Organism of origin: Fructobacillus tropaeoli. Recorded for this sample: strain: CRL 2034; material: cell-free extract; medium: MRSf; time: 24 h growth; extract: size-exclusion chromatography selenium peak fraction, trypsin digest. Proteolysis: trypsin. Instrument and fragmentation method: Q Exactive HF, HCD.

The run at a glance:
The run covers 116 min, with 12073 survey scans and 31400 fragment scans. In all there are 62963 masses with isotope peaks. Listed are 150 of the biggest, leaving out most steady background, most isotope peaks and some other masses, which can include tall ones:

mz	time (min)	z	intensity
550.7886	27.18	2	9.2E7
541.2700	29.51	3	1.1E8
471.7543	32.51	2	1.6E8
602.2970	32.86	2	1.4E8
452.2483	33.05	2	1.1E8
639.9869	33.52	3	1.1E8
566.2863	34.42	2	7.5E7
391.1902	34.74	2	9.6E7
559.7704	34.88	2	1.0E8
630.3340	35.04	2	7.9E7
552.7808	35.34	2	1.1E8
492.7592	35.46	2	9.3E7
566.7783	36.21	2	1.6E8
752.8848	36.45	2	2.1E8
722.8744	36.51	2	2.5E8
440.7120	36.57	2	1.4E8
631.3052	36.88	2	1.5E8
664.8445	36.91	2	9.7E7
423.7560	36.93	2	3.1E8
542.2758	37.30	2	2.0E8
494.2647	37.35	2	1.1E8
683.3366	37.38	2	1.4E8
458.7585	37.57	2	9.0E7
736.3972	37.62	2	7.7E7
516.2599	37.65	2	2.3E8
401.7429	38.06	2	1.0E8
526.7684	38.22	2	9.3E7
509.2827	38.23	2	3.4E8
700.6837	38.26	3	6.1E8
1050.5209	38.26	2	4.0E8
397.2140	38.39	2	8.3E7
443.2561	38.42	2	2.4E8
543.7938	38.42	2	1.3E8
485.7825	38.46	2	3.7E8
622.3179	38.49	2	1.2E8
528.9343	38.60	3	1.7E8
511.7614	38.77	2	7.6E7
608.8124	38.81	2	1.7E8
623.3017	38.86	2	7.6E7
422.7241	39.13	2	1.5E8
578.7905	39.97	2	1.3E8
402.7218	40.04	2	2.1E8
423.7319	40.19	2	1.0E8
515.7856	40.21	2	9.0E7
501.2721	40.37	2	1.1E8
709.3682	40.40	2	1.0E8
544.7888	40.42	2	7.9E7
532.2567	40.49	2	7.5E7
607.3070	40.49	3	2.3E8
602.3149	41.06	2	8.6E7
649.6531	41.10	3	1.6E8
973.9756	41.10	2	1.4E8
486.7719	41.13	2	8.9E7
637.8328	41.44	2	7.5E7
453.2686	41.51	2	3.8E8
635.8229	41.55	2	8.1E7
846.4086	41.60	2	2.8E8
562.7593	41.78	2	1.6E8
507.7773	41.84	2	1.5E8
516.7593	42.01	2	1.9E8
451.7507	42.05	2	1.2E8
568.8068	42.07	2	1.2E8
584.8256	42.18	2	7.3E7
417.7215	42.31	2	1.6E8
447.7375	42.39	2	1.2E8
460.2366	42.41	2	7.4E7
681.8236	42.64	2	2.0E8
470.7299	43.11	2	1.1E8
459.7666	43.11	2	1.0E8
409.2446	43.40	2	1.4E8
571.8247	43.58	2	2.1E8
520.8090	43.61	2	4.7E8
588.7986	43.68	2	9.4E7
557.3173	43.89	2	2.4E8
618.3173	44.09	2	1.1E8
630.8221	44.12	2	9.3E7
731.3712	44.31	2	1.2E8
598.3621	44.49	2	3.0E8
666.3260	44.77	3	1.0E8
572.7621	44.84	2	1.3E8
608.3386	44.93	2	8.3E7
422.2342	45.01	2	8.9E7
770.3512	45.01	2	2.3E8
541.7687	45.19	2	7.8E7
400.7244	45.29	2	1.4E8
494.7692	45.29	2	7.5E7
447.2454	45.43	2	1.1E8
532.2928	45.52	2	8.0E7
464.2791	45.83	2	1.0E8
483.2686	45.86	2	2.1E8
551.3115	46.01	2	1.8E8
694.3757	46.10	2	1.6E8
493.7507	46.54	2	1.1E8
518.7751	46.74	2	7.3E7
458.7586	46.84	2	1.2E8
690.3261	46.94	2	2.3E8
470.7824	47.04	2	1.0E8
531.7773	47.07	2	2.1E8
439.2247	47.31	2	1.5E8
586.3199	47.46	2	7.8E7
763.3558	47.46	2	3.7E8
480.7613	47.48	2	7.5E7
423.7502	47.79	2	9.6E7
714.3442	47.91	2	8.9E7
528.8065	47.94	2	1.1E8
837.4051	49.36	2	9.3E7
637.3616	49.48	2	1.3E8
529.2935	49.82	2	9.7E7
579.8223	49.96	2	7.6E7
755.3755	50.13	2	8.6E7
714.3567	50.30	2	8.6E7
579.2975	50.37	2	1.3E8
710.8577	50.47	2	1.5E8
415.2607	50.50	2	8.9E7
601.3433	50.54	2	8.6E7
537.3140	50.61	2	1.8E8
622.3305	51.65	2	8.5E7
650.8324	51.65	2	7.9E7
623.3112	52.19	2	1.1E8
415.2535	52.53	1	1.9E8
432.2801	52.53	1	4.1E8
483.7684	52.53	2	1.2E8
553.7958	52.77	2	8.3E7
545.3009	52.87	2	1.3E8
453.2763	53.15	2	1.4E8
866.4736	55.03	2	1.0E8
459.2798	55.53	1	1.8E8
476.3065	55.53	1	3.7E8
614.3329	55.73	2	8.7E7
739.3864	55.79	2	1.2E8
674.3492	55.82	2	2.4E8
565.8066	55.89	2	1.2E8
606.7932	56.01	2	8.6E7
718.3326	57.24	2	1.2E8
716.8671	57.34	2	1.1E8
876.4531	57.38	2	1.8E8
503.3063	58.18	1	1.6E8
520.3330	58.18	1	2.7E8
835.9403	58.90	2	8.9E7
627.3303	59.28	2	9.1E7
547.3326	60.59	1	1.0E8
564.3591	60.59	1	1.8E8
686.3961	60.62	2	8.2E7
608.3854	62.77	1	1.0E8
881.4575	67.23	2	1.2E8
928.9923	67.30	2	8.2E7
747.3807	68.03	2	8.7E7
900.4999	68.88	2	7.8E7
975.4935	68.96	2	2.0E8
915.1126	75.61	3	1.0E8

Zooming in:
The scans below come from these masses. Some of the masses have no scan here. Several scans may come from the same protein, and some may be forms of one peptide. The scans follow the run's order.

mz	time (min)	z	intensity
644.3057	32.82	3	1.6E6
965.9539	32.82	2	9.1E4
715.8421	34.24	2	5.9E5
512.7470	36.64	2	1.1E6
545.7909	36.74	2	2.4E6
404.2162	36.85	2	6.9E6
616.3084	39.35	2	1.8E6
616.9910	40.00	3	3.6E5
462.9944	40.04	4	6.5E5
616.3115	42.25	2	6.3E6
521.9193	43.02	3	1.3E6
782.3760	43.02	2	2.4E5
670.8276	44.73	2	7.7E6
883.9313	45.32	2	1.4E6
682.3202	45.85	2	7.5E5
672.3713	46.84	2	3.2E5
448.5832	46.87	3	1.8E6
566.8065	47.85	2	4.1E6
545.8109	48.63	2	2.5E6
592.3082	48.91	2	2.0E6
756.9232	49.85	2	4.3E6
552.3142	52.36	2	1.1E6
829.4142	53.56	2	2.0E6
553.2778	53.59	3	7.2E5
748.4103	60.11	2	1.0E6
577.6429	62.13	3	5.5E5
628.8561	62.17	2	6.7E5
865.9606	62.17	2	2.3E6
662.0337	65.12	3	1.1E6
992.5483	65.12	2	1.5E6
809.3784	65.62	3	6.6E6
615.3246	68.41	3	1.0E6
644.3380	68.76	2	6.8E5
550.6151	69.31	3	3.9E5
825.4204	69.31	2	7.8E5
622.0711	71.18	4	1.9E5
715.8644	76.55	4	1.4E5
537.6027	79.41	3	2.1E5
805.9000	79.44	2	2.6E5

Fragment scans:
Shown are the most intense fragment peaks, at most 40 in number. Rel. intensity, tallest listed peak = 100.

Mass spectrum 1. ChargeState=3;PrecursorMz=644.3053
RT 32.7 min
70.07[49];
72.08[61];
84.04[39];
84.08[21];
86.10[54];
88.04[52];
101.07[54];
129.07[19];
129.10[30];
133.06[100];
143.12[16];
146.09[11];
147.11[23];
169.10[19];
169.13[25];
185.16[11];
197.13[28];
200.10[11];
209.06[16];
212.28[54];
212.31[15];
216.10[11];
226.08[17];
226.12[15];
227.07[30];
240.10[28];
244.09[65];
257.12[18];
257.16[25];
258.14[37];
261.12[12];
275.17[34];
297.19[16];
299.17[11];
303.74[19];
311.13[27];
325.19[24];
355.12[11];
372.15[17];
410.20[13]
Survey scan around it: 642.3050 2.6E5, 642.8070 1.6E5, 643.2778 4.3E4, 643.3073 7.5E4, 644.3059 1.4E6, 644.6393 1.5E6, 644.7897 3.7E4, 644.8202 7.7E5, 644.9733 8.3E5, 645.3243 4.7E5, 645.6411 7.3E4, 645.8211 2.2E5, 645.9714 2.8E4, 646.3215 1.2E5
Match: DQQQAVIDEQEKEDQK (probable)
Peaks accounted for: 147.11 is y1 +K; 275.17 is y2 +Q; 244.09 is b2 +DQ; 372.15 is b3 +Q; 129.10 is y1-H2O; 257.16 is y2-H2O; 258.14 is y2-NH3; 226.08 is b2-H2O; 227.07 is b2-NH3; 355.12 is b3-NH3; 88.04 is a1; 216.10 is a2; 299.17 is int. QAV; 72.08 is imm. V; 84.04 is imm. E-H2O; 84.08 is imm. K-NH3; 86.10 is imm. L/I; 101.07 is imm. Q

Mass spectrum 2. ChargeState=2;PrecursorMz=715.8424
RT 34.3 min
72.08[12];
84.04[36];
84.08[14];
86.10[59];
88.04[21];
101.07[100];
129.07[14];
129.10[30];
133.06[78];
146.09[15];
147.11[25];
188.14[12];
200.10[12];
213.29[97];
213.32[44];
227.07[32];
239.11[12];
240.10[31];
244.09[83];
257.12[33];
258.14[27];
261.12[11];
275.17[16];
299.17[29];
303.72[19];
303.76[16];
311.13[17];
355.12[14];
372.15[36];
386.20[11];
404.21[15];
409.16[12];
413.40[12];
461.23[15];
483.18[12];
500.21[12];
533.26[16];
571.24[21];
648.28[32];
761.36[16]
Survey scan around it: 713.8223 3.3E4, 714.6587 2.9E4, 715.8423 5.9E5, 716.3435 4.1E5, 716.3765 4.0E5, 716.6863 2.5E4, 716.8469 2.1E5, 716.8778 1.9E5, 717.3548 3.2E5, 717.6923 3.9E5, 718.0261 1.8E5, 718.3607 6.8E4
Against scan 1, the neutral mass is about 500.22 Da lighter. The peaks in common include that scan's b2, b3 and y1.
Match: DQQQAVIDEQEK (confident)
Peaks accounted for: 147.11 is y1 +K; 404.21 is y3 +QE; 533.26 is y4 +E; 648.28 is y5 +D; 761.36 is y6 +I; 244.09 is b2 +DQ; 372.15 is b3 +Q; 500.21 is b4 +Q; 571.24 is b5 +A; 129.10 is y1-H2O; 258.14 is y2-H2O; 386.20 is y3-H2O; 227.07 is b2-NH3; 355.12 is b3-NH3; 483.18 is b4-NH3; 88.04 is a1; 299.17 is int. QAV; 72.08 is imm. V; 84.04 is imm. E-H2O; 84.08 is imm. K-NH3; 86.10 is imm. L/I; 101.07 is imm. Q

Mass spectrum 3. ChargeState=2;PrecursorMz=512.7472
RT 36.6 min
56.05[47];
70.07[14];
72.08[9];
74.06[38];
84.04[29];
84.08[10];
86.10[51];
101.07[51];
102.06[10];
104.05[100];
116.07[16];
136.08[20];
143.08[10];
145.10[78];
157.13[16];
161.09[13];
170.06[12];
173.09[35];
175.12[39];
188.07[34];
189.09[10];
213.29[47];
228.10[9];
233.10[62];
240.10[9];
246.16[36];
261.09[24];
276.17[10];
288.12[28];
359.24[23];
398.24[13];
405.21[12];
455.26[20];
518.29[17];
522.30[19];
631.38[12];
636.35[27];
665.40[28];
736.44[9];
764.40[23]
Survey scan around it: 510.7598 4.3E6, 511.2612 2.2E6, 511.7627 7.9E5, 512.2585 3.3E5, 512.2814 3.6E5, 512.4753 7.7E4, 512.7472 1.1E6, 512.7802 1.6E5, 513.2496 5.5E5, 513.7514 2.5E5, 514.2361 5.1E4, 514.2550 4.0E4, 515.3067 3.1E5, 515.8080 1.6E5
Match: MEQNYIAR (confident)
Peaks accounted for: 175.12 is y1 +R; 246.16 is y2 +A; 359.24 is y3 +I; 522.30 is y4 +Y; 636.35 is y5 +N; 764.40 is y6 +Q; 261.09 is b2 +ME; 233.10 is a2; 84.04 is imm. E-H2O; 86.10 is imm. L/I; 101.07 is imm. Q; 102.06 is imm. E; 104.05 is imm. M; 136.08 is imm. Y
Probably co-isolated: TADAPLGPGPK, charge 2, m/z 512.28; its peaks: 173.09 is b2; 288.12 is b3; 398.24 is y4; 455.26 is y5; 665.40 is y7

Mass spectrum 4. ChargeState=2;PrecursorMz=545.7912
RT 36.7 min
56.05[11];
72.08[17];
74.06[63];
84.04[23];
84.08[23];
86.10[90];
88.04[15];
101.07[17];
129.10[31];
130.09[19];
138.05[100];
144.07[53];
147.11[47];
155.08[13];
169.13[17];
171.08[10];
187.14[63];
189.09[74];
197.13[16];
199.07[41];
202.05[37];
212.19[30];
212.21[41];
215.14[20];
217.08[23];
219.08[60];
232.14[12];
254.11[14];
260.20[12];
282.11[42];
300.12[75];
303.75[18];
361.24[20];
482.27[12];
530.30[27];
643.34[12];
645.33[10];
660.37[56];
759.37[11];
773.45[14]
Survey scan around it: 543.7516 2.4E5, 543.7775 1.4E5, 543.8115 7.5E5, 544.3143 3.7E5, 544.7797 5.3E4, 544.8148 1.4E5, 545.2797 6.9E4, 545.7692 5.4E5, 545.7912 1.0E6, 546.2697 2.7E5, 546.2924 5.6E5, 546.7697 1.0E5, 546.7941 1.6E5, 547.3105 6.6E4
Match: DTTLNGQTIK (confident)
Peaks accounted for: 147.11 is y1 +K; 260.20 is y2 +I; 361.24 is y3 +T; 660.37 is y6 +NGQ; 773.45 is y7 +L; 217.08 is b2 +DT; 129.10 is y1-H2O; 130.09 is y1-NH3; 643.34 is y6-NH3; 199.07 is b2-H2O; 300.12 is b3-H2O; 88.04 is a1; 189.09 is a2; 74.06 is imm. T; 84.04 is imm. Q-NH3; 84.08 is imm. K-NH3; 86.10 is imm. L/I; 101.07 is imm. Q

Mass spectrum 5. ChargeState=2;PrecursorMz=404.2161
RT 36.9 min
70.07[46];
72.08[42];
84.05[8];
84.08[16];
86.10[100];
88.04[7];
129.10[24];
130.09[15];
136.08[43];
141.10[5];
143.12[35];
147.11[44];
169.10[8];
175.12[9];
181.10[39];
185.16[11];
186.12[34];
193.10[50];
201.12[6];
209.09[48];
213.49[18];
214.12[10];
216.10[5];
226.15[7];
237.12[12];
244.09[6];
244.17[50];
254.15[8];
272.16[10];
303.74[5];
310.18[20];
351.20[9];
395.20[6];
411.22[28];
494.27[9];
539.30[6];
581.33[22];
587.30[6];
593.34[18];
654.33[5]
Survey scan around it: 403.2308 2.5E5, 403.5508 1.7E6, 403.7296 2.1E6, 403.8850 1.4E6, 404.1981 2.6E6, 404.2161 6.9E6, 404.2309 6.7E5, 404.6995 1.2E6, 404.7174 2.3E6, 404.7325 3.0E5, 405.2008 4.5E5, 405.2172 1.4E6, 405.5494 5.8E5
Match: EPGLTYK (likely)
Peaks accounted for: 147.11 is y1 +K; 310.18 is y2 +Y; 411.22 is y3 +T; 581.33 is y5 +GL; 129.10 is y1-H2O; 130.09 is y1-NH3; 209.09 is b2-H2O; 254.15 is int. GLT-H2O; 272.16 is int. GLT; 70.07 is imm. P; 84.05 is imm. E-H2O; 84.08 is imm. K-NH3; 86.10 is imm. L/I; 136.08 is imm. Y

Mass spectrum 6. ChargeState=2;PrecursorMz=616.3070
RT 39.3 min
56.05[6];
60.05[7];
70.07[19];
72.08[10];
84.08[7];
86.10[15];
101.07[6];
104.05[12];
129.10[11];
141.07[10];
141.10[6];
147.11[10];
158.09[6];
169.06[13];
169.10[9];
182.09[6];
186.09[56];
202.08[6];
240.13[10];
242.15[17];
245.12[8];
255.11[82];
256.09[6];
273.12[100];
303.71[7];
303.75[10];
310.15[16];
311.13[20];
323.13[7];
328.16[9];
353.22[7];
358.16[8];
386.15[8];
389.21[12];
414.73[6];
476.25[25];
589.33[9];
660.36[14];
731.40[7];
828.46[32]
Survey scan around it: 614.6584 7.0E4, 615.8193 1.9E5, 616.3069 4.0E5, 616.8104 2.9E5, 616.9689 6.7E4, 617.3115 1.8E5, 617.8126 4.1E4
Match: ANSMPAALSGGQK (confident)
Peaks accounted for: 147.11 is y1 +K; 389.21 is y4 +GGQ; 476.25 is y5 +S; 589.33 is y6 +L; 660.36 is y7 +A; 731.40 is y8 +A; 828.46 is y9 +P; 414.73 is y9 2+; 186.09 is b2 +AN; 273.12 is b3 +S; 129.10 is y1-H2O; 169.06 is b2-NH3; 255.11 is b3-H2O; 256.09 is b3-NH3; 386.15 is b4-H2O; 158.09 is a2; 245.12 is a3; 141.10 is int. PA-CO; 169.10 is int. PA; 202.08 is int. NS; 240.13 is int. PAA; 353.22 is int. PAAL; 60.05 is imm. S; 70.07 is imm. P; 84.08 is imm. K-NH3; 86.10 is imm. L/I; 101.07 is imm. Q; 104.05 is imm. M

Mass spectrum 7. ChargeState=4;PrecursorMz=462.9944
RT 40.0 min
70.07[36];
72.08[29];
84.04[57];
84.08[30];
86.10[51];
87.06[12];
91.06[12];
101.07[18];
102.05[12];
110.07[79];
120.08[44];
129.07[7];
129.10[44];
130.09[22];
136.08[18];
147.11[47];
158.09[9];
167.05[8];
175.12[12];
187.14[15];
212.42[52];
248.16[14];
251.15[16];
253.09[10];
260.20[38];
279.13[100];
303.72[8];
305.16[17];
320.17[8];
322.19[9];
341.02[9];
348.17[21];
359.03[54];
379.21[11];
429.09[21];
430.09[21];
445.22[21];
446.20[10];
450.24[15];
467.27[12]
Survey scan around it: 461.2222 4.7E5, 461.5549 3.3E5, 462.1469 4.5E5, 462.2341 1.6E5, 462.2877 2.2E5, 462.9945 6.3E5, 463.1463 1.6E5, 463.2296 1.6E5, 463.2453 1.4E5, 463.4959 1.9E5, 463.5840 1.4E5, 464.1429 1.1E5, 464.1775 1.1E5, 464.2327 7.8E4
Match: LHAGAQANESLRPEDIK (probable)
Peaks accounted for: 147.11 is y1 +K; 260.20 is y2 +I; 251.15 is b2 +LH; 322.19 is b3 +A; 379.21 is b4 +G; 450.24 is b5 +A; 129.10 is y1-H2O; 130.09 is y1-NH3; 70.07 is imm. P; 84.04 is imm. E-H2O; 84.08 is imm. K-NH3; 86.10 is imm. L/I; 87.06 is imm. N; 101.07 is imm. Q; 102.05 is imm. E; 110.07 is imm. H

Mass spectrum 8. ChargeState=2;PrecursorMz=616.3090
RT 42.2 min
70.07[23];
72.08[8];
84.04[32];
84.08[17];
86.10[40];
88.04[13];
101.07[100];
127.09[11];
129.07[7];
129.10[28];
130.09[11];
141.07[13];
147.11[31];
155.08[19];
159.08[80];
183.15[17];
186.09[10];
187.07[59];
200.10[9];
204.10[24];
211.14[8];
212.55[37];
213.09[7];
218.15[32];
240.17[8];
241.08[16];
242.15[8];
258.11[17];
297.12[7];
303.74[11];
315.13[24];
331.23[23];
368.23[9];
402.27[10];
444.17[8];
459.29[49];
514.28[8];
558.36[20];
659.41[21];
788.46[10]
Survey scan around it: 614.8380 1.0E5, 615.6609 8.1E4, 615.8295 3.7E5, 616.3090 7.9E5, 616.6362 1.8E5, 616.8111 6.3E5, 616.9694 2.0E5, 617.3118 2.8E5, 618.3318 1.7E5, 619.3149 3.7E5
Match: DAQEETVGALAK (probable)
Peaks accounted for: 147.11 is y1 +K; 218.15 is y2 +A; 331.23 is y3 +L; 402.27 is y4 +A; 459.29 is y5 +G; 558.36 is y6 +V; 659.41 is y7 +T; 788.46 is y8 +E; 187.07 is b2 +DA; 315.13 is b3 +Q; 444.17 is b4 +E; 129.10 is y1-H2O; 130.09 is y1-NH3; 514.28 is y10-H2O 2+; 297.12 is b3-H2O; 88.04 is a1; 159.08 is a2; 129.07 is int. GA; 200.10 is int. AQ; 242.15 is int. GAL; 258.11 is int. QE; 72.08 is imm. V; 84.04 is imm. E-H2O; 84.08 is imm. K-NH3; 86.10 is imm. L/I; 101.07 is imm. Q

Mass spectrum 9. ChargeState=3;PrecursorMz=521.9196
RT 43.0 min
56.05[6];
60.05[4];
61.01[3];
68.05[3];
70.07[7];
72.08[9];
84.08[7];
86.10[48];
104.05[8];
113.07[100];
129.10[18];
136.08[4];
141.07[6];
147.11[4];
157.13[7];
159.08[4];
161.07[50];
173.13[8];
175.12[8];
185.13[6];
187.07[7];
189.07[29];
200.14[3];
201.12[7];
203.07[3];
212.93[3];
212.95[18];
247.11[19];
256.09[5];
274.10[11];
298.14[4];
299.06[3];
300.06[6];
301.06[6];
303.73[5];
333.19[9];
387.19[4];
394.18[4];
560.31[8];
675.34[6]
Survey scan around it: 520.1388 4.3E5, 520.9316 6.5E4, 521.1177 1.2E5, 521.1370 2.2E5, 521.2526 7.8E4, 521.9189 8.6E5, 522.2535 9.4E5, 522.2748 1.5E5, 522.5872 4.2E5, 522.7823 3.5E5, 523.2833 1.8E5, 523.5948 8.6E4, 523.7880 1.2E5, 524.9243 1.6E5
Match: GMADSLADKDNLSAR (probable)
Peaks accounted for: 175.12 is y1 +R; 333.19 is y3 +SA; 560.31 is y5 +NL; 675.34 is y6 +D; 189.07 is b2 +GM; 161.07 is a2; 256.09 is int. ADS-H2O; 274.10 is int. ADS; 387.19 is int. ADSL; 60.05 is imm. S; 84.08 is imm. K-NH3; 86.10 is imm. L/I; 104.05 is imm. M

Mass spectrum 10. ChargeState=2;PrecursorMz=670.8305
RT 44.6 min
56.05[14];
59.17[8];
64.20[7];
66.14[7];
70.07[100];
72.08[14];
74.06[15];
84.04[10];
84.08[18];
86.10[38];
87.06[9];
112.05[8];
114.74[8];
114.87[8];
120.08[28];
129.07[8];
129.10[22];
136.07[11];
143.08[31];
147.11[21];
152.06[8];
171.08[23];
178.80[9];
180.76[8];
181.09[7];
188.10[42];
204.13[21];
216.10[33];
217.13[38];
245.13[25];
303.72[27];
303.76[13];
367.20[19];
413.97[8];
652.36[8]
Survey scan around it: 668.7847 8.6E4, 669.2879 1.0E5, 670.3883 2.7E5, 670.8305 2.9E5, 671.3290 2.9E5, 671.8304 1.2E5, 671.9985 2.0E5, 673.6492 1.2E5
Match: NTPFTGQEVYGK (probable)
Peaks accounted for: 147.11 is y1 +K; 204.13 is y2 +G; 367.20 is y3 +Y; 216.10 is b2 +NT; 129.10 is y1-H2O; 87.06 is a1; 188.10 is a2; 217.13 is int. PF-CO; 245.13 is int. PF; 70.07 is imm. P; 72.08 is imm. V; 74.06 is imm. T; 84.04 is imm. E-H2O; 84.08 is imm. K-NH3; 120.08 is imm. F; 136.07 is imm. Y

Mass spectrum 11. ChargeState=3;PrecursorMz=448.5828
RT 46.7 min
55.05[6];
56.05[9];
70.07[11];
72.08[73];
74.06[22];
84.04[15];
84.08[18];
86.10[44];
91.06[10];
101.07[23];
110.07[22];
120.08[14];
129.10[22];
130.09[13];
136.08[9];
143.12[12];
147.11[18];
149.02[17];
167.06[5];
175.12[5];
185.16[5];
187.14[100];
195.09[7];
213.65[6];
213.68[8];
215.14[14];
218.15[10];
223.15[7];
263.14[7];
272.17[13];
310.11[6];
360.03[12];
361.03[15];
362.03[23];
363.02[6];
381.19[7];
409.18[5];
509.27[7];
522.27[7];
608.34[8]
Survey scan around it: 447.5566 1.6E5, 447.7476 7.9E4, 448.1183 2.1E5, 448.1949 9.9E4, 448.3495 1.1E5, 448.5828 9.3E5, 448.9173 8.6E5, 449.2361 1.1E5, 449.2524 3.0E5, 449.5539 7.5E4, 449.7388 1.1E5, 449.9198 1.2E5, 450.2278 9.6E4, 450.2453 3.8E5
Match: TLVDGHLVYQAK (probable)
Peaks accounted for: 147.11 is y1 +K; 74.06 is y1 2+; 218.15 is y2 +A; 509.27 is y4 +YQ; 608.34 is y5 +V; 215.14 is b2 +TL; 129.10 is y1-H2O; 130.09 is y1-NH3; 187.14 is a2; 195.09 is int. GH; 263.14 is int. VY; 310.11 is int. DGH; 409.18 is int. VDGH; 72.08 is imm. V; 84.04 is imm. Q-NH3; 84.08 is imm. K-NH3; 86.10 is imm. L/I; 101.07 is imm. Q; 110.07 is imm. H; 136.08 is imm. Y

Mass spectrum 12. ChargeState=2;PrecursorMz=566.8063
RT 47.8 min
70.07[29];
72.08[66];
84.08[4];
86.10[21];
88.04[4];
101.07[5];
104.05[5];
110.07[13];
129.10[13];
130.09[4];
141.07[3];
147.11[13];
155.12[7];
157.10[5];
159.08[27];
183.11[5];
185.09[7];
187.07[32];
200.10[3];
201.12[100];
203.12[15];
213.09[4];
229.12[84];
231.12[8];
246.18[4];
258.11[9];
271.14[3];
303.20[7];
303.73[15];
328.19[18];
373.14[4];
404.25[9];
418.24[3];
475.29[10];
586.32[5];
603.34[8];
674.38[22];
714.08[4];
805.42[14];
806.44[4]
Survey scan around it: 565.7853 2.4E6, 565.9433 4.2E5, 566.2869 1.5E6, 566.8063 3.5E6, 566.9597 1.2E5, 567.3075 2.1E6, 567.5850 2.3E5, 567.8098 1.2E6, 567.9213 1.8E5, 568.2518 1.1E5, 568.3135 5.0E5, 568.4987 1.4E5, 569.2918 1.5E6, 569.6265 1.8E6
Match: DLVMAQATGVK (confident)
Peaks accounted for: 147.11 is y1 +K; 246.18 is y2 +V; 303.20 is y3 +G; 404.25 is y4 +T; 475.29 is y5 +A; 603.34 is y6 +Q; 674.38 is y7 +A; 805.42 is y8 +M; 229.12 is b2 +DL; 328.19 is b3 +V; 129.10 is y1-H2O; 130.09 is y1-NH3; 586.32 is y6-NH3; 88.04 is a1; 201.12 is a2; 141.07 is int. TG-H2O; 157.10 is int. GV; 159.08 is int. TG; 200.10 is int. AQ; 203.12 is int. VM-CO; 231.12 is int. VM; 271.14 is int. AQA; 72.08 is imm. V; 84.08 is imm. K-NH3; 86.10 is imm. L/I; 101.07 is imm. Q; 104.05 is imm. M

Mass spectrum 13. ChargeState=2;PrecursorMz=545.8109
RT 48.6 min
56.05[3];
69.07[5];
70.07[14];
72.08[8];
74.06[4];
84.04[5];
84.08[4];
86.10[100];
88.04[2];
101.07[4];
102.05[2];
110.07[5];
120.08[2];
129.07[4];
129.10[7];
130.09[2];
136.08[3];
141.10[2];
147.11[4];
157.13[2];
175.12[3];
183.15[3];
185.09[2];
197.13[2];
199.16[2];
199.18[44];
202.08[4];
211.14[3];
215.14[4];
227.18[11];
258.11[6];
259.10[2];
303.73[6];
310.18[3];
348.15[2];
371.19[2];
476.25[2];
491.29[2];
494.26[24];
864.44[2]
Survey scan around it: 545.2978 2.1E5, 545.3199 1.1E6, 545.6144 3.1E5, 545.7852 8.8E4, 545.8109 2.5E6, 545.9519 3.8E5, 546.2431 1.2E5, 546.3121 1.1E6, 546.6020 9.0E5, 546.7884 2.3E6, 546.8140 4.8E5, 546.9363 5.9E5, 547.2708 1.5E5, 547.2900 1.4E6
Match: IIAGEIPSYK (probable)
Peaks accounted for: 147.11 is y1 +K; 310.18 is y2 +Y; 494.26 is y4 +PS; 864.44 is y8; 227.18 is b2 +II; 129.10 is y1-H2O; 130.09 is y1-NH3; 476.25 is y4-H2O; 199.18 is a2; 101.07 is int. AG-CO; 129.07 is int. AG; 183.15 is int. IP-CO; 185.09 is int. PS; 211.14 is int. IP; 258.11 is int. AGE; 348.15 is int. PSY; 371.19 is int. IAGE; 70.07 is imm. P; 84.04 is imm. E-H2O; 84.08 is imm. K-NH3; 86.10 is imm. L/I; 102.05 is imm. E; 136.08 is imm. Y

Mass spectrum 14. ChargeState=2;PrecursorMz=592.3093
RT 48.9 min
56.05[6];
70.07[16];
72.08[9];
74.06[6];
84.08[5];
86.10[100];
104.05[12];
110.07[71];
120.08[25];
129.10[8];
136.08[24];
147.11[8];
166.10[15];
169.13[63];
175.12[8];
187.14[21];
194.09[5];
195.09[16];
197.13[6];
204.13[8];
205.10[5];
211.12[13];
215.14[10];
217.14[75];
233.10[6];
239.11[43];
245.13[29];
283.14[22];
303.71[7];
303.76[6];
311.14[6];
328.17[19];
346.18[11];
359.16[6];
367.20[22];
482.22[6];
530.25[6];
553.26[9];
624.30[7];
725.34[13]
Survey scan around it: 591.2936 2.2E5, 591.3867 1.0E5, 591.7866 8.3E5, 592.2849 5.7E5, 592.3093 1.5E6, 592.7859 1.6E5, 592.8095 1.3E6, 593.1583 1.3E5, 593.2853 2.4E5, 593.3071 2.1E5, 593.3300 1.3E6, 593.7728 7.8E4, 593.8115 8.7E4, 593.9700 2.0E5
Match: IMTITAADYGK (probable)
Peaks accounted for: 147.11 is y1 +K; 204.13 is y2 +G; 367.20 is y3 +Y; 482.22 is y4 +D; 553.26 is y5 +A; 624.30 is y6 +A; 725.34 is y7 +T; 245.13 is b2 +IM; 346.18 is b3 +T; 129.10 is y1-H2O; 328.17 is b3-H2O; 217.14 is a2; 187.14 is int. TI-CO; 197.13 is int. TI-H2O; 205.10 is int. MT-CO; 215.14 is int. TI; 233.10 is int. MT; 359.16 is int. TAAD; 74.06 is imm. T; 84.08 is imm. K-NH3; 86.10 is imm. L/I; 104.05 is imm. M; 136.08 is imm. Y

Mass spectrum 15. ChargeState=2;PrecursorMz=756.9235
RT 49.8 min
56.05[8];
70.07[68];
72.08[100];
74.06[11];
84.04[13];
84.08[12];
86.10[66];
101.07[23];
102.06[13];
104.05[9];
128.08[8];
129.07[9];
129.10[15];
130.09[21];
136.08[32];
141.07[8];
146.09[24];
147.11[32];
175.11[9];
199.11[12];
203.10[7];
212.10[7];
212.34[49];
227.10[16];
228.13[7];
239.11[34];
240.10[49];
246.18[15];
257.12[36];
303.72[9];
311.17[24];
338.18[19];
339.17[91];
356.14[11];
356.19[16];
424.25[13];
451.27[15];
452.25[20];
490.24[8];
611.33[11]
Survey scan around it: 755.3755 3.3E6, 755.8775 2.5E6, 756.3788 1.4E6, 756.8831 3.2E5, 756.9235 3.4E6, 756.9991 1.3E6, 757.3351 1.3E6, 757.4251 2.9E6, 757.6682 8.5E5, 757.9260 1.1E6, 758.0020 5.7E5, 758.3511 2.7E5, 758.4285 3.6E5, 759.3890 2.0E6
Match: QQVLLNQENSLVK (probable)
Peaks accounted for: 147.11 is y1 +K; 246.18 is y2 +V; 257.12 is b2 +QQ; 356.19 is b3 +V; 129.10 is y1-H2O; 130.09 is y1-NH3; 239.11 is b2-H2O; 240.10 is b2-NH3; 338.18 is b3-H2O; 339.17 is b3-NH3; 451.27 is b4-H2O; 452.25 is b4-NH3; 101.07 is a1; 228.13 is int. QV; 72.08 is imm. V; 84.04 is imm. E-H2O; 84.08 is imm. K-NH3; 86.10 is imm. L/I; 102.06 is imm. E

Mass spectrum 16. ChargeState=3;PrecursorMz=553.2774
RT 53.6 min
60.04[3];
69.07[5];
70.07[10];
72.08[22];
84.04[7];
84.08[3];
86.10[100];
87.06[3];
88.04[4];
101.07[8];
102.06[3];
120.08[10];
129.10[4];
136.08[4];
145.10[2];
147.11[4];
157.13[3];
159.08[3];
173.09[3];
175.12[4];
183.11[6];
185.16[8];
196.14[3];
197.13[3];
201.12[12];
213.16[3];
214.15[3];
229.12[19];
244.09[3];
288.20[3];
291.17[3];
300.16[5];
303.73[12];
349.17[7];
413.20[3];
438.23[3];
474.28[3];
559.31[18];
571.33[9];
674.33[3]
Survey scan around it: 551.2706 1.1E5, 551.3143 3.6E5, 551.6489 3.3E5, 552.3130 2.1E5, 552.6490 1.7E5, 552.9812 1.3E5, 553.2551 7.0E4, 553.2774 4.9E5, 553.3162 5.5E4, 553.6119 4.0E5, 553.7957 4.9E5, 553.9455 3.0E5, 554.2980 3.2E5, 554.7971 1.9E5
Match: VLTENEASDQPWLR (probable)
Peaks accounted for: 175.12 is y1 +R; 288.20 is y2 +L; 474.28 is y3 +W; 571.33 is y4 +P; 213.16 is b2 +VL; 185.16 is a2; 159.08 is int. AS; 244.09 is int. EN; 60.04 is imm. S; 70.07 is imm. P; 72.08 is imm. V; 84.04 is imm. E-H2O; 86.10 is imm. L/I; 87.06 is imm. N; 88.04 is imm. D; 101.07 is imm. Q; 102.06 is imm. E

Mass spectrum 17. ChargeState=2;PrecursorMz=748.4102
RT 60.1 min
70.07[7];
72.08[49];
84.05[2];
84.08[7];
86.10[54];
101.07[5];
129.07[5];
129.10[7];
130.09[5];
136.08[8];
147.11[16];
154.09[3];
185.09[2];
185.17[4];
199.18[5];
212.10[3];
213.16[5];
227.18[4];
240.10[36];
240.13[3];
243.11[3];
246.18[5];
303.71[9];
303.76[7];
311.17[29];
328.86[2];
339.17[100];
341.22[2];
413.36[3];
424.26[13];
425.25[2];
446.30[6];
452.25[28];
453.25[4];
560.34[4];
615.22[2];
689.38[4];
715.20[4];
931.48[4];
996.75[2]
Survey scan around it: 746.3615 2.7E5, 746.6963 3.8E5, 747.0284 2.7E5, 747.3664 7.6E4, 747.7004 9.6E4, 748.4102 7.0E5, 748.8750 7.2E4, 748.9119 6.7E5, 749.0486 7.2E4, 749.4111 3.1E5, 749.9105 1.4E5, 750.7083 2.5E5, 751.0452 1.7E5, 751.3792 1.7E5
Compared with scan 15, the neutral mass is about 17.03 Da lighter. Shared peaks include that scan's y1 and y2. Shifted by that mass: that scan's b2 to 240.10, b3 to 339.17.
Match: [-17.0265]-QQVLLNQENSLVK (confident)
Peaks accounted for: 147.11 is y1 +K; 246.18 is y2 +V; 446.30 is y4 +SL; 560.34 is y5 +N; 689.38 is y6 +E; 931.48 is y8 +NQ; 240.10 is b2 +[-17.0265]-QQ; 339.17 is b3 +V; 452.25 is b4 +L; 129.10 is y1-H2O; 130.09 is y1-NH3; 84.05 is a1; 212.10 is a2; 311.17 is a3; 424.26 is a4; 185.17 is int. VL-CO; 199.18 is int. LL-CO; 213.16 is int. VL; 227.18 is int. LL; 243.11 is int. NQ; 341.22 is int. QVL; 72.08 is imm. V; 84.08 is imm. K-NH3; 86.10 is imm. L/I; 101.07 is imm. Q

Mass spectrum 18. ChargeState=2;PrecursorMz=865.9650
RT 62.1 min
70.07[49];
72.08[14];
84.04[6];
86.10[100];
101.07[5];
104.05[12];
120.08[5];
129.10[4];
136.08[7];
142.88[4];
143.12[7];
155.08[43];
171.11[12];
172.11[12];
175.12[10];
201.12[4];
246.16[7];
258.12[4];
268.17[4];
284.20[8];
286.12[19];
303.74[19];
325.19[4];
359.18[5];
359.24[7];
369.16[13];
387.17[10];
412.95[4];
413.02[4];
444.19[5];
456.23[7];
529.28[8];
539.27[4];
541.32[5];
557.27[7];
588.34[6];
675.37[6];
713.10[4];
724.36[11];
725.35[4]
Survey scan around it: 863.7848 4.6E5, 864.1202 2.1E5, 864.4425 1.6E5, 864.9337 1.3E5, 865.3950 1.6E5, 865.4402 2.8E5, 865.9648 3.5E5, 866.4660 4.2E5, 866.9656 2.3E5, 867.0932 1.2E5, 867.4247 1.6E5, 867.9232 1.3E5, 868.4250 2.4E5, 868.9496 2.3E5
Match: LGLPGMTGLSESTQLAR (probable)
Peaks accounted for: 175.12 is y1 +R; 246.16 is y2 +A; 359.24 is y3 +L; 588.34 is y5 +TQ; 675.37 is y6 +S; 724.36 is y14 2+; 171.11 is b2 +LG; 284.20 is b3 +L; 143.12 is a2; 155.08 is int. PG; 201.12 is int. LS; 268.17 is int. GLP; 286.12 is int. PGM; 387.17 is int. PGMT; 444.19 is int. PGMTG; 557.27 is int. PGMTGL; 70.07 is imm. P; 84.04 is imm. E-H2O; 86.10 is imm. L/I; 101.07 is imm. Q; 104.05 is imm. M

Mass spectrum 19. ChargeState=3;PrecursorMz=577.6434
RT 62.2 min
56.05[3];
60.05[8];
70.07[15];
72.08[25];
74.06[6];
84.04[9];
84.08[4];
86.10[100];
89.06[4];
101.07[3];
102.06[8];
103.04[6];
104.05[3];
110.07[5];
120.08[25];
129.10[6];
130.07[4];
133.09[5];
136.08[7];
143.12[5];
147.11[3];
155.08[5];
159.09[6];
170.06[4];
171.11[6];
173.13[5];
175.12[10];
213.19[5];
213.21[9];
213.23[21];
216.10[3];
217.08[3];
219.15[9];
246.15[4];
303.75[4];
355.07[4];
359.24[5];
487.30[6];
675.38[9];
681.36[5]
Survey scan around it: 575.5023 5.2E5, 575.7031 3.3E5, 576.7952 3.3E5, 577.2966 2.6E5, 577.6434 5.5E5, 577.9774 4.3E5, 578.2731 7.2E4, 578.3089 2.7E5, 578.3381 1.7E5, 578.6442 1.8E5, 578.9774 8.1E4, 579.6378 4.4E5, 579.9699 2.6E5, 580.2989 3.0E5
Same neutral mass as scan 18, at another charge and at about the same time. Shared peaks include that scan's b2, y1, y2, y3 and y6.
Match: LGLPGMTGLSESTQLAR (probable)
Peaks accounted for: 175.12 is y1 +R; 246.15 is y2 +A; 359.24 is y3 +L; 487.30 is y4 +Q; 675.38 is y6 +ST; 171.11 is b2 +LG; 143.12 is a2; 155.08 is int. PG; 217.08 is int. SE; 60.05 is imm. S; 70.07 is imm. P; 74.06 is imm. T; 84.04 is imm. E-H2O; 86.10 is imm. L/I; 101.07 is imm. Q; 102.06 is imm. E; 104.05 is imm. M

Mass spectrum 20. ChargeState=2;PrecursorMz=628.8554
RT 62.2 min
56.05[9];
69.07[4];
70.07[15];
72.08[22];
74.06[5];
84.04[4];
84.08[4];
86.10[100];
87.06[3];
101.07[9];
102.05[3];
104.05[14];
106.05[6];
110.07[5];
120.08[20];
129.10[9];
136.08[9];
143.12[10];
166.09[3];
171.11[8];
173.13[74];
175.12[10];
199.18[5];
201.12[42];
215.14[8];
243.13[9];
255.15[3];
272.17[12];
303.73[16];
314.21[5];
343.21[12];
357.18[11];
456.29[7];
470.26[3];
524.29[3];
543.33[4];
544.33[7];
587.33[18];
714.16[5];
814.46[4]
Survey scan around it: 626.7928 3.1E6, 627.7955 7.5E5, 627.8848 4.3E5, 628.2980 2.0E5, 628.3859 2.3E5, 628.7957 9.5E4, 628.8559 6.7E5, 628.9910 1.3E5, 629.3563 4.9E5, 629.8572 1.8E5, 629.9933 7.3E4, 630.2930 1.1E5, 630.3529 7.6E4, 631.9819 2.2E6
Match: TVLENIMLAPR (confident)
Peaks accounted for: 175.12 is y1 +R; 272.17 is y2 +P; 343.21 is y3 +A; 456.29 is y4 +L; 587.33 is y5 +M; 814.46 is y7 +NI; 201.12 is b2 +TV; 314.21 is b3 +L; 255.15 is y2-NH3; 74.06 is a1; 173.13 is a2; 215.14 is int. LE-CO; 243.13 is int. LE; 357.18 is int. LEN; 470.26 is int. LENI; 70.07 is imm. P; 72.08 is imm. V; 84.04 is imm. E-H2O; 86.10 is imm. L/I; 87.06 is imm. N; 102.05 is imm. E; 104.05 is imm. M

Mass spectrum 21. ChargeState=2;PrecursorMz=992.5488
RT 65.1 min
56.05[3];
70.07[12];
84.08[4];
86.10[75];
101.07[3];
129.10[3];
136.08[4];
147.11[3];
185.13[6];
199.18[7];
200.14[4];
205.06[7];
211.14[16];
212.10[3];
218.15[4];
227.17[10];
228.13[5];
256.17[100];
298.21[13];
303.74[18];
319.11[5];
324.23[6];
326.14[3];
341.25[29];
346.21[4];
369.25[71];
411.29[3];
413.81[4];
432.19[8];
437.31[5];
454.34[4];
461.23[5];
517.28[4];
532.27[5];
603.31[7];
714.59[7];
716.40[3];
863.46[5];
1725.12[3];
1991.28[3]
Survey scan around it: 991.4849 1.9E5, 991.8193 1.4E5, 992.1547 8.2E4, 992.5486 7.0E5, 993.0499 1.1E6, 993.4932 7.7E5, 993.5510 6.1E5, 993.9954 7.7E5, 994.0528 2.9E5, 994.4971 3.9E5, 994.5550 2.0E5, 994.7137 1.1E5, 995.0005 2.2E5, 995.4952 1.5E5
Match: AAIILPNNSNIFLAADQAK (confident)
Peaks accounted for: 147.11 is y1 +K; 218.15 is y2 +A; 346.21 is y3 +Q; 461.23 is y4 +D; 532.27 is y5 +A; 603.31 is y6 +A; 716.40 is y7 +L; 863.46 is y8 +F; 256.17 is b3 +AAI; 369.25 is b4 +I; 129.10 is y1-H2O; 200.14 is y2-H2O; 341.25 is a4; 185.13 is int. AI; 199.18 is int. II-CO; 211.14 is int. LP; 212.10 is int. PN; 227.17 is int. II; 228.13 is int. NI; 298.21 is int. AII; 324.23 is int. ILP; 326.14 is int. PNN; 411.29 is int. AIIL; 437.31 is int. IILP; 70.07 is imm. P; 84.08 is imm. K-NH3; 86.10 is imm. L/I; 101.07 is imm. Q

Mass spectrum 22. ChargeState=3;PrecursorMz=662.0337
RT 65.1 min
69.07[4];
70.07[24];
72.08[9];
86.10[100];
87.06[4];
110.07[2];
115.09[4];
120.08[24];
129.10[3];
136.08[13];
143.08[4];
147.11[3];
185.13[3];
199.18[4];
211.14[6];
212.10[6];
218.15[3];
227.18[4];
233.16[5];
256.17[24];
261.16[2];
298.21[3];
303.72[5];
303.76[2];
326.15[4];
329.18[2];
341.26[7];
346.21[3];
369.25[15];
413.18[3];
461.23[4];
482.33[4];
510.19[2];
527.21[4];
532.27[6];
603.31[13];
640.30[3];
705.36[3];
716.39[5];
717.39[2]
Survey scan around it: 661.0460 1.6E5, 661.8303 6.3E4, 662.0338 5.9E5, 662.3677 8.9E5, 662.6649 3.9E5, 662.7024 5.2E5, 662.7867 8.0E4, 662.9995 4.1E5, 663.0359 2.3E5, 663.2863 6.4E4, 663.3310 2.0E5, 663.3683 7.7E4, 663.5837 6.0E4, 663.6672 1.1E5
Same neutral mass as scan 21, at another charge and at about the same time. The peaks in common include that scan's b4, y1, y2, y3, y4, y5, y6 and y7.
Match: AAIILPNNSNIFLAADQAK (confident)
Peaks accounted for: 147.11 is y1 +K; 218.15 is y2 +A; 346.21 is y3 +Q; 461.23 is y4 +D; 532.27 is y5 +A; 603.31 is y6 +A; 716.39 is y7 +L; 143.08 is b2 +AA; 256.17 is b3 +I; 369.25 is b4 +I; 482.33 is b5 +L; 129.10 is y1-H2O; 329.18 is y3-NH3; 115.09 is a2; 341.26 is a4; 185.13 is int. AI; 199.18 is int. II-CO; 211.14 is int. LP; 212.10 is int. PN; 227.18 is int. II; 233.16 is int. IF-CO; 261.16 is int. IF; 298.21 is int. AII; 326.15 is int. PNN; 413.18 is int. PNNS; 640.30 is int. PNNSNI; 70.07 is imm. P; 86.10 is imm. L/I; 87.06 is imm. N; 120.08 is imm. F

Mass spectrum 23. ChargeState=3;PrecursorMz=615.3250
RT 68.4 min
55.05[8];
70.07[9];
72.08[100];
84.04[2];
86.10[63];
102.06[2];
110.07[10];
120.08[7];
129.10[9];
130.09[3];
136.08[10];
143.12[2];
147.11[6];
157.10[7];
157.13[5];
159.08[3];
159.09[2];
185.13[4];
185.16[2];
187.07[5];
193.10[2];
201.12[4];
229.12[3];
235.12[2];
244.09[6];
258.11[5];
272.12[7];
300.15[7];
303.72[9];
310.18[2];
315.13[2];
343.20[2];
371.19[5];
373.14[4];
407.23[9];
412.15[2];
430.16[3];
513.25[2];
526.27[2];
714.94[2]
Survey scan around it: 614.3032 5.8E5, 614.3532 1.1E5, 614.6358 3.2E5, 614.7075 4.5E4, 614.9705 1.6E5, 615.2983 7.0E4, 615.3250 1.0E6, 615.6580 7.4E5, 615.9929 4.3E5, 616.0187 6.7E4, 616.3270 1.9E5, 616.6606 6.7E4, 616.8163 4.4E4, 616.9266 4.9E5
Match: VGDAADIALVDFIHPYK (probable)
Peaks accounted for: 147.11 is y1 +K; 310.18 is y2 +Y; 407.23 is y3 +P; 157.10 is b2 +VG; 272.12 is b3 +D; 130.09 is y1-NH3; 129.10 is a2; 157.13 is int. IA-CO; 159.08 is int. DA-CO; 185.13 is int. IA; 187.07 is int. DA; 201.12 is int. DI-CO; 229.12 is int. DI; 235.12 is int. HP; 244.09 is int. GDA; 258.11 is int. DAA; 300.15 is int. ADI; 315.13 is int. GDAA; 371.19 is int. AADI; 373.14 is int. DAAD; 513.25 is int. DFIH; 70.07 is imm. P; 72.08 is imm. V; 86.10 is imm. L/I; 110.07 is imm. H; 120.08 is imm. F; 136.08 is imm. Y

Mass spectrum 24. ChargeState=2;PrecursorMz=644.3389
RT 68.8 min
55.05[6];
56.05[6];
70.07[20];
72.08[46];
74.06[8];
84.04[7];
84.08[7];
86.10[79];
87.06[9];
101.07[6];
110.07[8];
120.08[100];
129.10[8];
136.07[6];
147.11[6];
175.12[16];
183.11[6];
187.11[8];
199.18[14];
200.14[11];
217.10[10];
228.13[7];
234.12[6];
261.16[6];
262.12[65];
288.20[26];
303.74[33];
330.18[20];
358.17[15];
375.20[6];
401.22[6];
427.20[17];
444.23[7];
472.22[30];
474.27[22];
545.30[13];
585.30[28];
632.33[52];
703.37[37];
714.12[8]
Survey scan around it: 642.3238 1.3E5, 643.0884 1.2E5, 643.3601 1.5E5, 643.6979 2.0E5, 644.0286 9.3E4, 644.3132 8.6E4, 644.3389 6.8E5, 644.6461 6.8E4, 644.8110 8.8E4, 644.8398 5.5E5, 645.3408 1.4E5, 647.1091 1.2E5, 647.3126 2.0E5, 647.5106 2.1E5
Match: [-17.0265]-QVFNLASAGELR (confident)
Peaks accounted for: 175.12 is y1 +R; 288.20 is y2 +L; 474.27 is y4 +GE; 545.30 is y5 +A; 632.33 is y6 +S; 703.37 is y7 +A; 358.17 is b3 +[-17.0265]-QVF; 472.22 is b4 +N; 585.30 is b5 +L; 84.04 is a1; 183.11 is a2; 330.18 is a3; 444.23 is a4; 200.14 is int. NL-CO; 228.13 is int. NL; 234.12 is int. FN-CO; 262.12 is int. FN; 375.20 is int. FNL; 72.08 is imm. V; 86.10 is imm. L/I; 87.06 is imm. N; 101.07 is imm. Q; 120.08 is imm. F

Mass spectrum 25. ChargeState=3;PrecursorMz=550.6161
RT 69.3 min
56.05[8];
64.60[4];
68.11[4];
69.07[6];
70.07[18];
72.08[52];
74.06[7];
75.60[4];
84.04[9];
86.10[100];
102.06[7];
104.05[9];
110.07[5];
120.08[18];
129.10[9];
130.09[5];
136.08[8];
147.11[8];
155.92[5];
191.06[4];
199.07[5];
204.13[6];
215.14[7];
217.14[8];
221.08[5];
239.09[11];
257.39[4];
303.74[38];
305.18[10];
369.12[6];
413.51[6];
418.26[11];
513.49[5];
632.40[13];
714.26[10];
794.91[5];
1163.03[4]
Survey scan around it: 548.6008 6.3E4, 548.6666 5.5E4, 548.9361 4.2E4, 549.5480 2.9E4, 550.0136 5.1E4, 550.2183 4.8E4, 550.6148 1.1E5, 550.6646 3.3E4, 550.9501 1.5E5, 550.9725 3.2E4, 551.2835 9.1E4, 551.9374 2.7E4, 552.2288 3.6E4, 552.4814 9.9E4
Match: MLDDDSEIVTIITGK (probable)
Peaks accounted for: 147.11 is y1 +K; 74.06 is y1 2+; 204.13 is y2 +G; 305.18 is y3 +T; 418.26 is y4 +I; 632.40 is y6 +TI; 129.10 is y1-H2O; 130.09 is y1-NH3; 217.14 is a2; 215.14 is int. TI; 72.08 is imm. V; 84.04 is imm. E-H2O; 86.10 is imm. L/I; 102.06 is imm. E; 104.05 is imm. M

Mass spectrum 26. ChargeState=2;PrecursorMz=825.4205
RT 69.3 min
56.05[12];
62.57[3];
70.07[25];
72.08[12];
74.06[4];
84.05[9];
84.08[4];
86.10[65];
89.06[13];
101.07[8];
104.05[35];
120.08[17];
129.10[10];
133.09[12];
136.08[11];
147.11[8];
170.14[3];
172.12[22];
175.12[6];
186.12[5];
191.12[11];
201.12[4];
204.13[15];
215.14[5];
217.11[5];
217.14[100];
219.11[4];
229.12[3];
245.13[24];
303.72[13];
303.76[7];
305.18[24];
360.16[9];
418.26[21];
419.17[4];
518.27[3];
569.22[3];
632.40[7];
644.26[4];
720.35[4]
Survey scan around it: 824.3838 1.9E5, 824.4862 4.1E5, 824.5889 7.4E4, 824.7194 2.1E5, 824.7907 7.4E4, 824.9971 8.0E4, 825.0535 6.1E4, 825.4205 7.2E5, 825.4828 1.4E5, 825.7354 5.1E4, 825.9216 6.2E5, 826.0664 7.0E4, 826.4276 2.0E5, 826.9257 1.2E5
The same neutral mass as scan 25, at another charge and at about the same time. Recurring here: that scan's y1, y2, y3, y4 and y6.
Match: MLDDDSEIVTIITGK (confident)
Peaks accounted for: 147.11 is y1 +K; 204.13 is y2 +G; 305.18 is y3 +T; 418.26 is y4 +I; 632.40 is y6 +TI; 245.13 is b2 +ML; 360.16 is b3 +D; 129.10 is y1-H2O; 186.12 is y2-H2O; 217.14 is a2; 201.12 is int. VT; 215.14 is int. TI; 229.12 is int. LD; 72.08 is imm. V; 74.06 is imm. T; 84.05 is imm. E-H2O; 84.08 is imm. K-NH3; 86.10 is imm. L/I; 104.05 is imm. M

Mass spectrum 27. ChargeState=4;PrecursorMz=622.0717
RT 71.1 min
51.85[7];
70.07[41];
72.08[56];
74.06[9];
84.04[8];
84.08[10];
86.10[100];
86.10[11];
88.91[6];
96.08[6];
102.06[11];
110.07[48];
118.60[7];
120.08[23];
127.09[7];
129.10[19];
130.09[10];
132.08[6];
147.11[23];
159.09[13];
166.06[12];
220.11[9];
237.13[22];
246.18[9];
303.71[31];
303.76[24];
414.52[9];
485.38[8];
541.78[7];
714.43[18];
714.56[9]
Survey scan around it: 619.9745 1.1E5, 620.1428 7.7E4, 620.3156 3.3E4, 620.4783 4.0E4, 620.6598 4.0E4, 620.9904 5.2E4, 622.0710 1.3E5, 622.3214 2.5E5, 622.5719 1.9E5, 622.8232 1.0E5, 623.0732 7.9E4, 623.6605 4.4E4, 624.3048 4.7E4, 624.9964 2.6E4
Match: VHVHTEDPGAIIHWGGEFGSLVK (possible)
Peaks accounted for: 147.11 is y1 +K; 74.06 is y1 2+; 246.18 is y2 +V; 237.13 is b2 +VH; 129.10 is y1-H2O; 130.09 is y1-NH3; 70.07 is imm. P; 72.08 is imm. V; 84.04 is imm. E-H2O; 84.08 is imm. K-NH3; 86.10 is imm. L/I; 102.06 is imm. E; 110.07 is imm. H; 120.08 is imm. F; 159.09 is imm. W

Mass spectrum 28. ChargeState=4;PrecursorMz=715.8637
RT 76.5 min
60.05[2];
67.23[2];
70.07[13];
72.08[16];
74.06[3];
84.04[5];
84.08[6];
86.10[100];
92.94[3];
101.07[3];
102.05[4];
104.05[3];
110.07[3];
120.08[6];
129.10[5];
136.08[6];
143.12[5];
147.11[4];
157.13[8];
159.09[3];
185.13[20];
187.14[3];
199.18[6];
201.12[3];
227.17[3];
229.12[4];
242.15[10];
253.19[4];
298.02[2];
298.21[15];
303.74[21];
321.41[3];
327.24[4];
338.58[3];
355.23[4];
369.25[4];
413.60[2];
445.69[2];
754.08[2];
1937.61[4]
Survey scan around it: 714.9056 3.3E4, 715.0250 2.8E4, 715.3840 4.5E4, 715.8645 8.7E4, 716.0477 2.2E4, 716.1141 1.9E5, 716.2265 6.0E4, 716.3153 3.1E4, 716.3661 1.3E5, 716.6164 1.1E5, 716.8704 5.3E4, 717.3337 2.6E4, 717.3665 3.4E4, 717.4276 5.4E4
Match: unknown

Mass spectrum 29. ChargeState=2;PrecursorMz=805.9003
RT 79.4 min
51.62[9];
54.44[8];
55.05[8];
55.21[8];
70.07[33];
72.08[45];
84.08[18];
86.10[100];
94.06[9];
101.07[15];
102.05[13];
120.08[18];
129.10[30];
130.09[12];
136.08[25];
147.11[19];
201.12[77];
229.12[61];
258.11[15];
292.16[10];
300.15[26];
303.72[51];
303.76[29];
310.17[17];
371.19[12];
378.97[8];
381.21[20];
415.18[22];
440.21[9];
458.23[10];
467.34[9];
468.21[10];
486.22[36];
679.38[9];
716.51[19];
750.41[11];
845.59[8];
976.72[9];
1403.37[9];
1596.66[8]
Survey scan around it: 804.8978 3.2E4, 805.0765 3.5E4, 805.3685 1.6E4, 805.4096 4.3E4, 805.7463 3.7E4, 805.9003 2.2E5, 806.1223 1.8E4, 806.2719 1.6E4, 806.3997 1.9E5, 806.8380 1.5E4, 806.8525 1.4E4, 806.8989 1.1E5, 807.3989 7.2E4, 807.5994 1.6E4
Match: DLADALMMAAQVAYK (confident)
Peaks accounted for: 147.11 is y1 +K; 310.17 is y2 +Y; 381.21 is y3 +A; 679.38 is y6 +AQV; 750.41 is y7 +A; 229.12 is b2 +DL; 300.15 is b3 +A; 415.18 is b4 +D; 486.22 is b5 +A; 129.10 is y1-H2O; 130.09 is y1-NH3; 468.21 is b5-H2O; 201.12 is a2; 458.23 is a5; 258.11 is int. ADA; 72.08 is imm. V; 84.08 is imm. K-NH3; 86.10 is imm. L/I; 101.07 is imm. Q; 136.08 is imm. Y

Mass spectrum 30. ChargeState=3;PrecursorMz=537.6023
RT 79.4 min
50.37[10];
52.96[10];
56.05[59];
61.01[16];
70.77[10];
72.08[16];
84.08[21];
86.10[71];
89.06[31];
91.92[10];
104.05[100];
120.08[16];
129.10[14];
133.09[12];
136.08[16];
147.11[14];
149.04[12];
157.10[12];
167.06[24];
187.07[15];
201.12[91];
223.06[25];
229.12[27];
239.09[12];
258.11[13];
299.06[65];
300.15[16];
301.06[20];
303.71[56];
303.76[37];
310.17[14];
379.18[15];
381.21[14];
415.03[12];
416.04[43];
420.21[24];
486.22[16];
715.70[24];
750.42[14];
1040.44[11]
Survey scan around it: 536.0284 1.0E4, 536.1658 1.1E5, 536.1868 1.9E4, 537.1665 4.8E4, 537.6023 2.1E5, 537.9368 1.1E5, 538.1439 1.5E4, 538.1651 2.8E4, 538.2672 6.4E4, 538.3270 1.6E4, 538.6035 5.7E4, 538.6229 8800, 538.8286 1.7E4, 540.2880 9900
The same neutral mass as scan 29, at another charge and at about the same time. The peaks in common include that scan's b2, b3, b5, y1, y2, y3 and y7.
Match: DLADALMMAAQVAYK (confident)
Peaks accounted for: 147.11 is y1 +K; 310.17 is y2 +Y; 381.21 is y3 +A; 750.42 is y7; 229.12 is b2 +DL; 300.15 is b3 +A; 486.22 is b5 +DA; 129.10 is y1-H2O; 201.12 is a2; 258.11 is int. ADA; 72.08 is imm. V; 84.08 is imm. K-NH3; 86.10 is imm. L/I; 104.05 is imm. M; 136.08 is imm. Y

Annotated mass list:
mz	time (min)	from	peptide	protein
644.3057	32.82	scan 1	DQQQAVIDEQEKEDQK	Predicted kinase related to dihydroxyacetone kinase (YloV) (A0ABM9MPF5)
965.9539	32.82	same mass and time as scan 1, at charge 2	DQQQAVIDEQEKEDQK	Predicted kinase related to dihydroxyacetone kinase (YloV) (A0ABM9MPF5)
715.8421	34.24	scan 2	DQQQAVIDEQEK	Predicted kinase related to dihydroxyacetone kinase (YloV) (A0ABM9MPF5)
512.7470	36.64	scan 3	MEQNYIAR	NTP pyrophosphohydrolase including oxidative damage repair enzymes (A0A3F3GZ41)
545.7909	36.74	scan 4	DTTLNGQTIK	Predicted kinase related to dihydroxyacetone kinase (YloV) (A0ABM9MPF5)
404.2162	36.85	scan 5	EPGLTYK (uncertain)	pyrC, if the peptide is right
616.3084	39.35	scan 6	ANSMPAALSGGQK	ATPase component (GlnQ) (A0A3F3HF74)
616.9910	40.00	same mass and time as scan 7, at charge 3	LHAGAQANESLRPEDIK	Predicted kinase related to dihydroxyacetone kinase (YloV) (A0ABM9MPF5)
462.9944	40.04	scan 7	LHAGAQANESLRPEDIK	Predicted kinase related to dihydroxyacetone kinase (YloV) (A0ABM9MPF5)
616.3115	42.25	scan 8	DAQEETVGALAK	Predicted kinase related to dihydroxyacetone kinase (YloV) (A0ABM9MPF5)
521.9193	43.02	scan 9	GMADSLADKDNLSAR	Predicted kinase related to dihydroxyacetone kinase (YloV) (A0ABM9MPF5)
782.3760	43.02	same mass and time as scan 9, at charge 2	GMADSLADKDNLSAR	Predicted kinase related to dihydroxyacetone kinase (YloV) (A0ABM9MPF5)
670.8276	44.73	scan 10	NTPFTGQEVYGK	pyrC
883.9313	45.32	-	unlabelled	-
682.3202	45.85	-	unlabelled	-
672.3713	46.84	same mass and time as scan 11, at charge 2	TLVDGHLVYQAK	pyrC
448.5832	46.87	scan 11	TLVDGHLVYQAK	pyrC
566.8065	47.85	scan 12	DLVMAQATGVK	pyrC
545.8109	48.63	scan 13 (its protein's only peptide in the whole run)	IIAGEIPSYK	Cell-cycle regulation histidine triad protein (A0A3F3GY00) (rests on one peptide)
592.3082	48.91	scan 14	IMTITAADYGK	Predicted kinase related to dihydroxyacetone kinase (YloV) (A0ABM9MPF5)
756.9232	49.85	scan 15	QQVLLNQENSLVK	a variant or close relative of pyrC
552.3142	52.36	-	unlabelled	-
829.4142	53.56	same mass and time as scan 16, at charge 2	VLTENEASDQPWLR	NTP pyrophosphohydrolase including oxidative damage repair enzymes (A0A3F3GZ41)
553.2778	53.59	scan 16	VLTENEASDQPWLR	NTP pyrophosphohydrolase including oxidative damage repair enzymes (A0A3F3GZ41)
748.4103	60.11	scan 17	[-17.0265]-QQVLLNQENSLVK	a variant or close relative of pyrC
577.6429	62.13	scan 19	LGLPGMTGLSESTQLAR	pyrC
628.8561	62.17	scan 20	TVLENIMLAPR	ATPase component (GlnQ) (A0A3F3HF74)
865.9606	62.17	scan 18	LGLPGMTGLSESTQLAR	pyrC
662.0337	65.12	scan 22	AAIILPNNSNIFLAADQAK	Predicted kinase related to dihydroxyacetone kinase (YloV) (A0ABM9MPF5)
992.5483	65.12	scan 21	AAIILPNNSNIFLAADQAK	Predicted kinase related to dihydroxyacetone kinase (YloV) (A0ABM9MPF5)
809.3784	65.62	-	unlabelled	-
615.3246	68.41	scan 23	VGDAADIALVDFIHPYK	pyrC
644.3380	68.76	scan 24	[-17.0265]-QVFNLASAGELR	pyrC
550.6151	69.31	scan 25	MLDDDSEIVTIITGK	Predicted kinase related to dihydroxyacetone kinase (YloV) (A0ABM9MPF5)
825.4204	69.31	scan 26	MLDDDSEIVTIITGK	Predicted kinase related to dihydroxyacetone kinase (YloV) (A0ABM9MPF5)
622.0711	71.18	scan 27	VHVHTEDPGAIIHWGGEFGSLVK (uncertain)	Predicted kinase related to dihydroxyacetone kinase (YloV) (A0ABM9MPF5), if the peptide is right
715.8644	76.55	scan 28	unlabelled	-
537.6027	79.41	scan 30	DLADALMMAAQVAYK	Predicted kinase related to dihydroxyacetone kinase (YloV) (A0ABM9MPF5)
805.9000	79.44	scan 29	DLADALMMAAQVAYK	Predicted kinase related to dihydroxyacetone kinase (YloV) (A0ABM9MPF5)

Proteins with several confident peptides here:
- Scans 1, 2, 4, 7, 8, 9, 14, 21, 22, 25, 26, 29 and 30: 10 peptides of Predicted kinase related to dihydroxyacetone kinase (YloV) (R53137_KAKDMLNK_00317, A0ABM9MPF5). These scans cover residues 6-16, 62-73, 97-126, 230-246, 324-339, 401-419, 475-484 and 514-528 of its 568 residues. Scan 27 may belong here too.
- Scans 3 and 16: 2 peptides of NTP pyrophosphohydrolase including oxidative damage repair enzymes (FTRO_0031770, A0A3F3GZ41). These scans cover residues 1-8 and 151-164 of its 172 residues.
- Scans 6 and 20: 2 peptides of ATPase component (GlnQ) (FTRO_0041730, A0A3F3HF74). These scans cover residues 95-105 and 132-144 of its 245 residues.
- Scans 10, 11, 12, 15, 17, 18, 19, 23 and 24: 7 peptides of Dihydroorotase (pyrC, A0A3F3H9V9) or of its close relatives. Scan 5 may belong here too.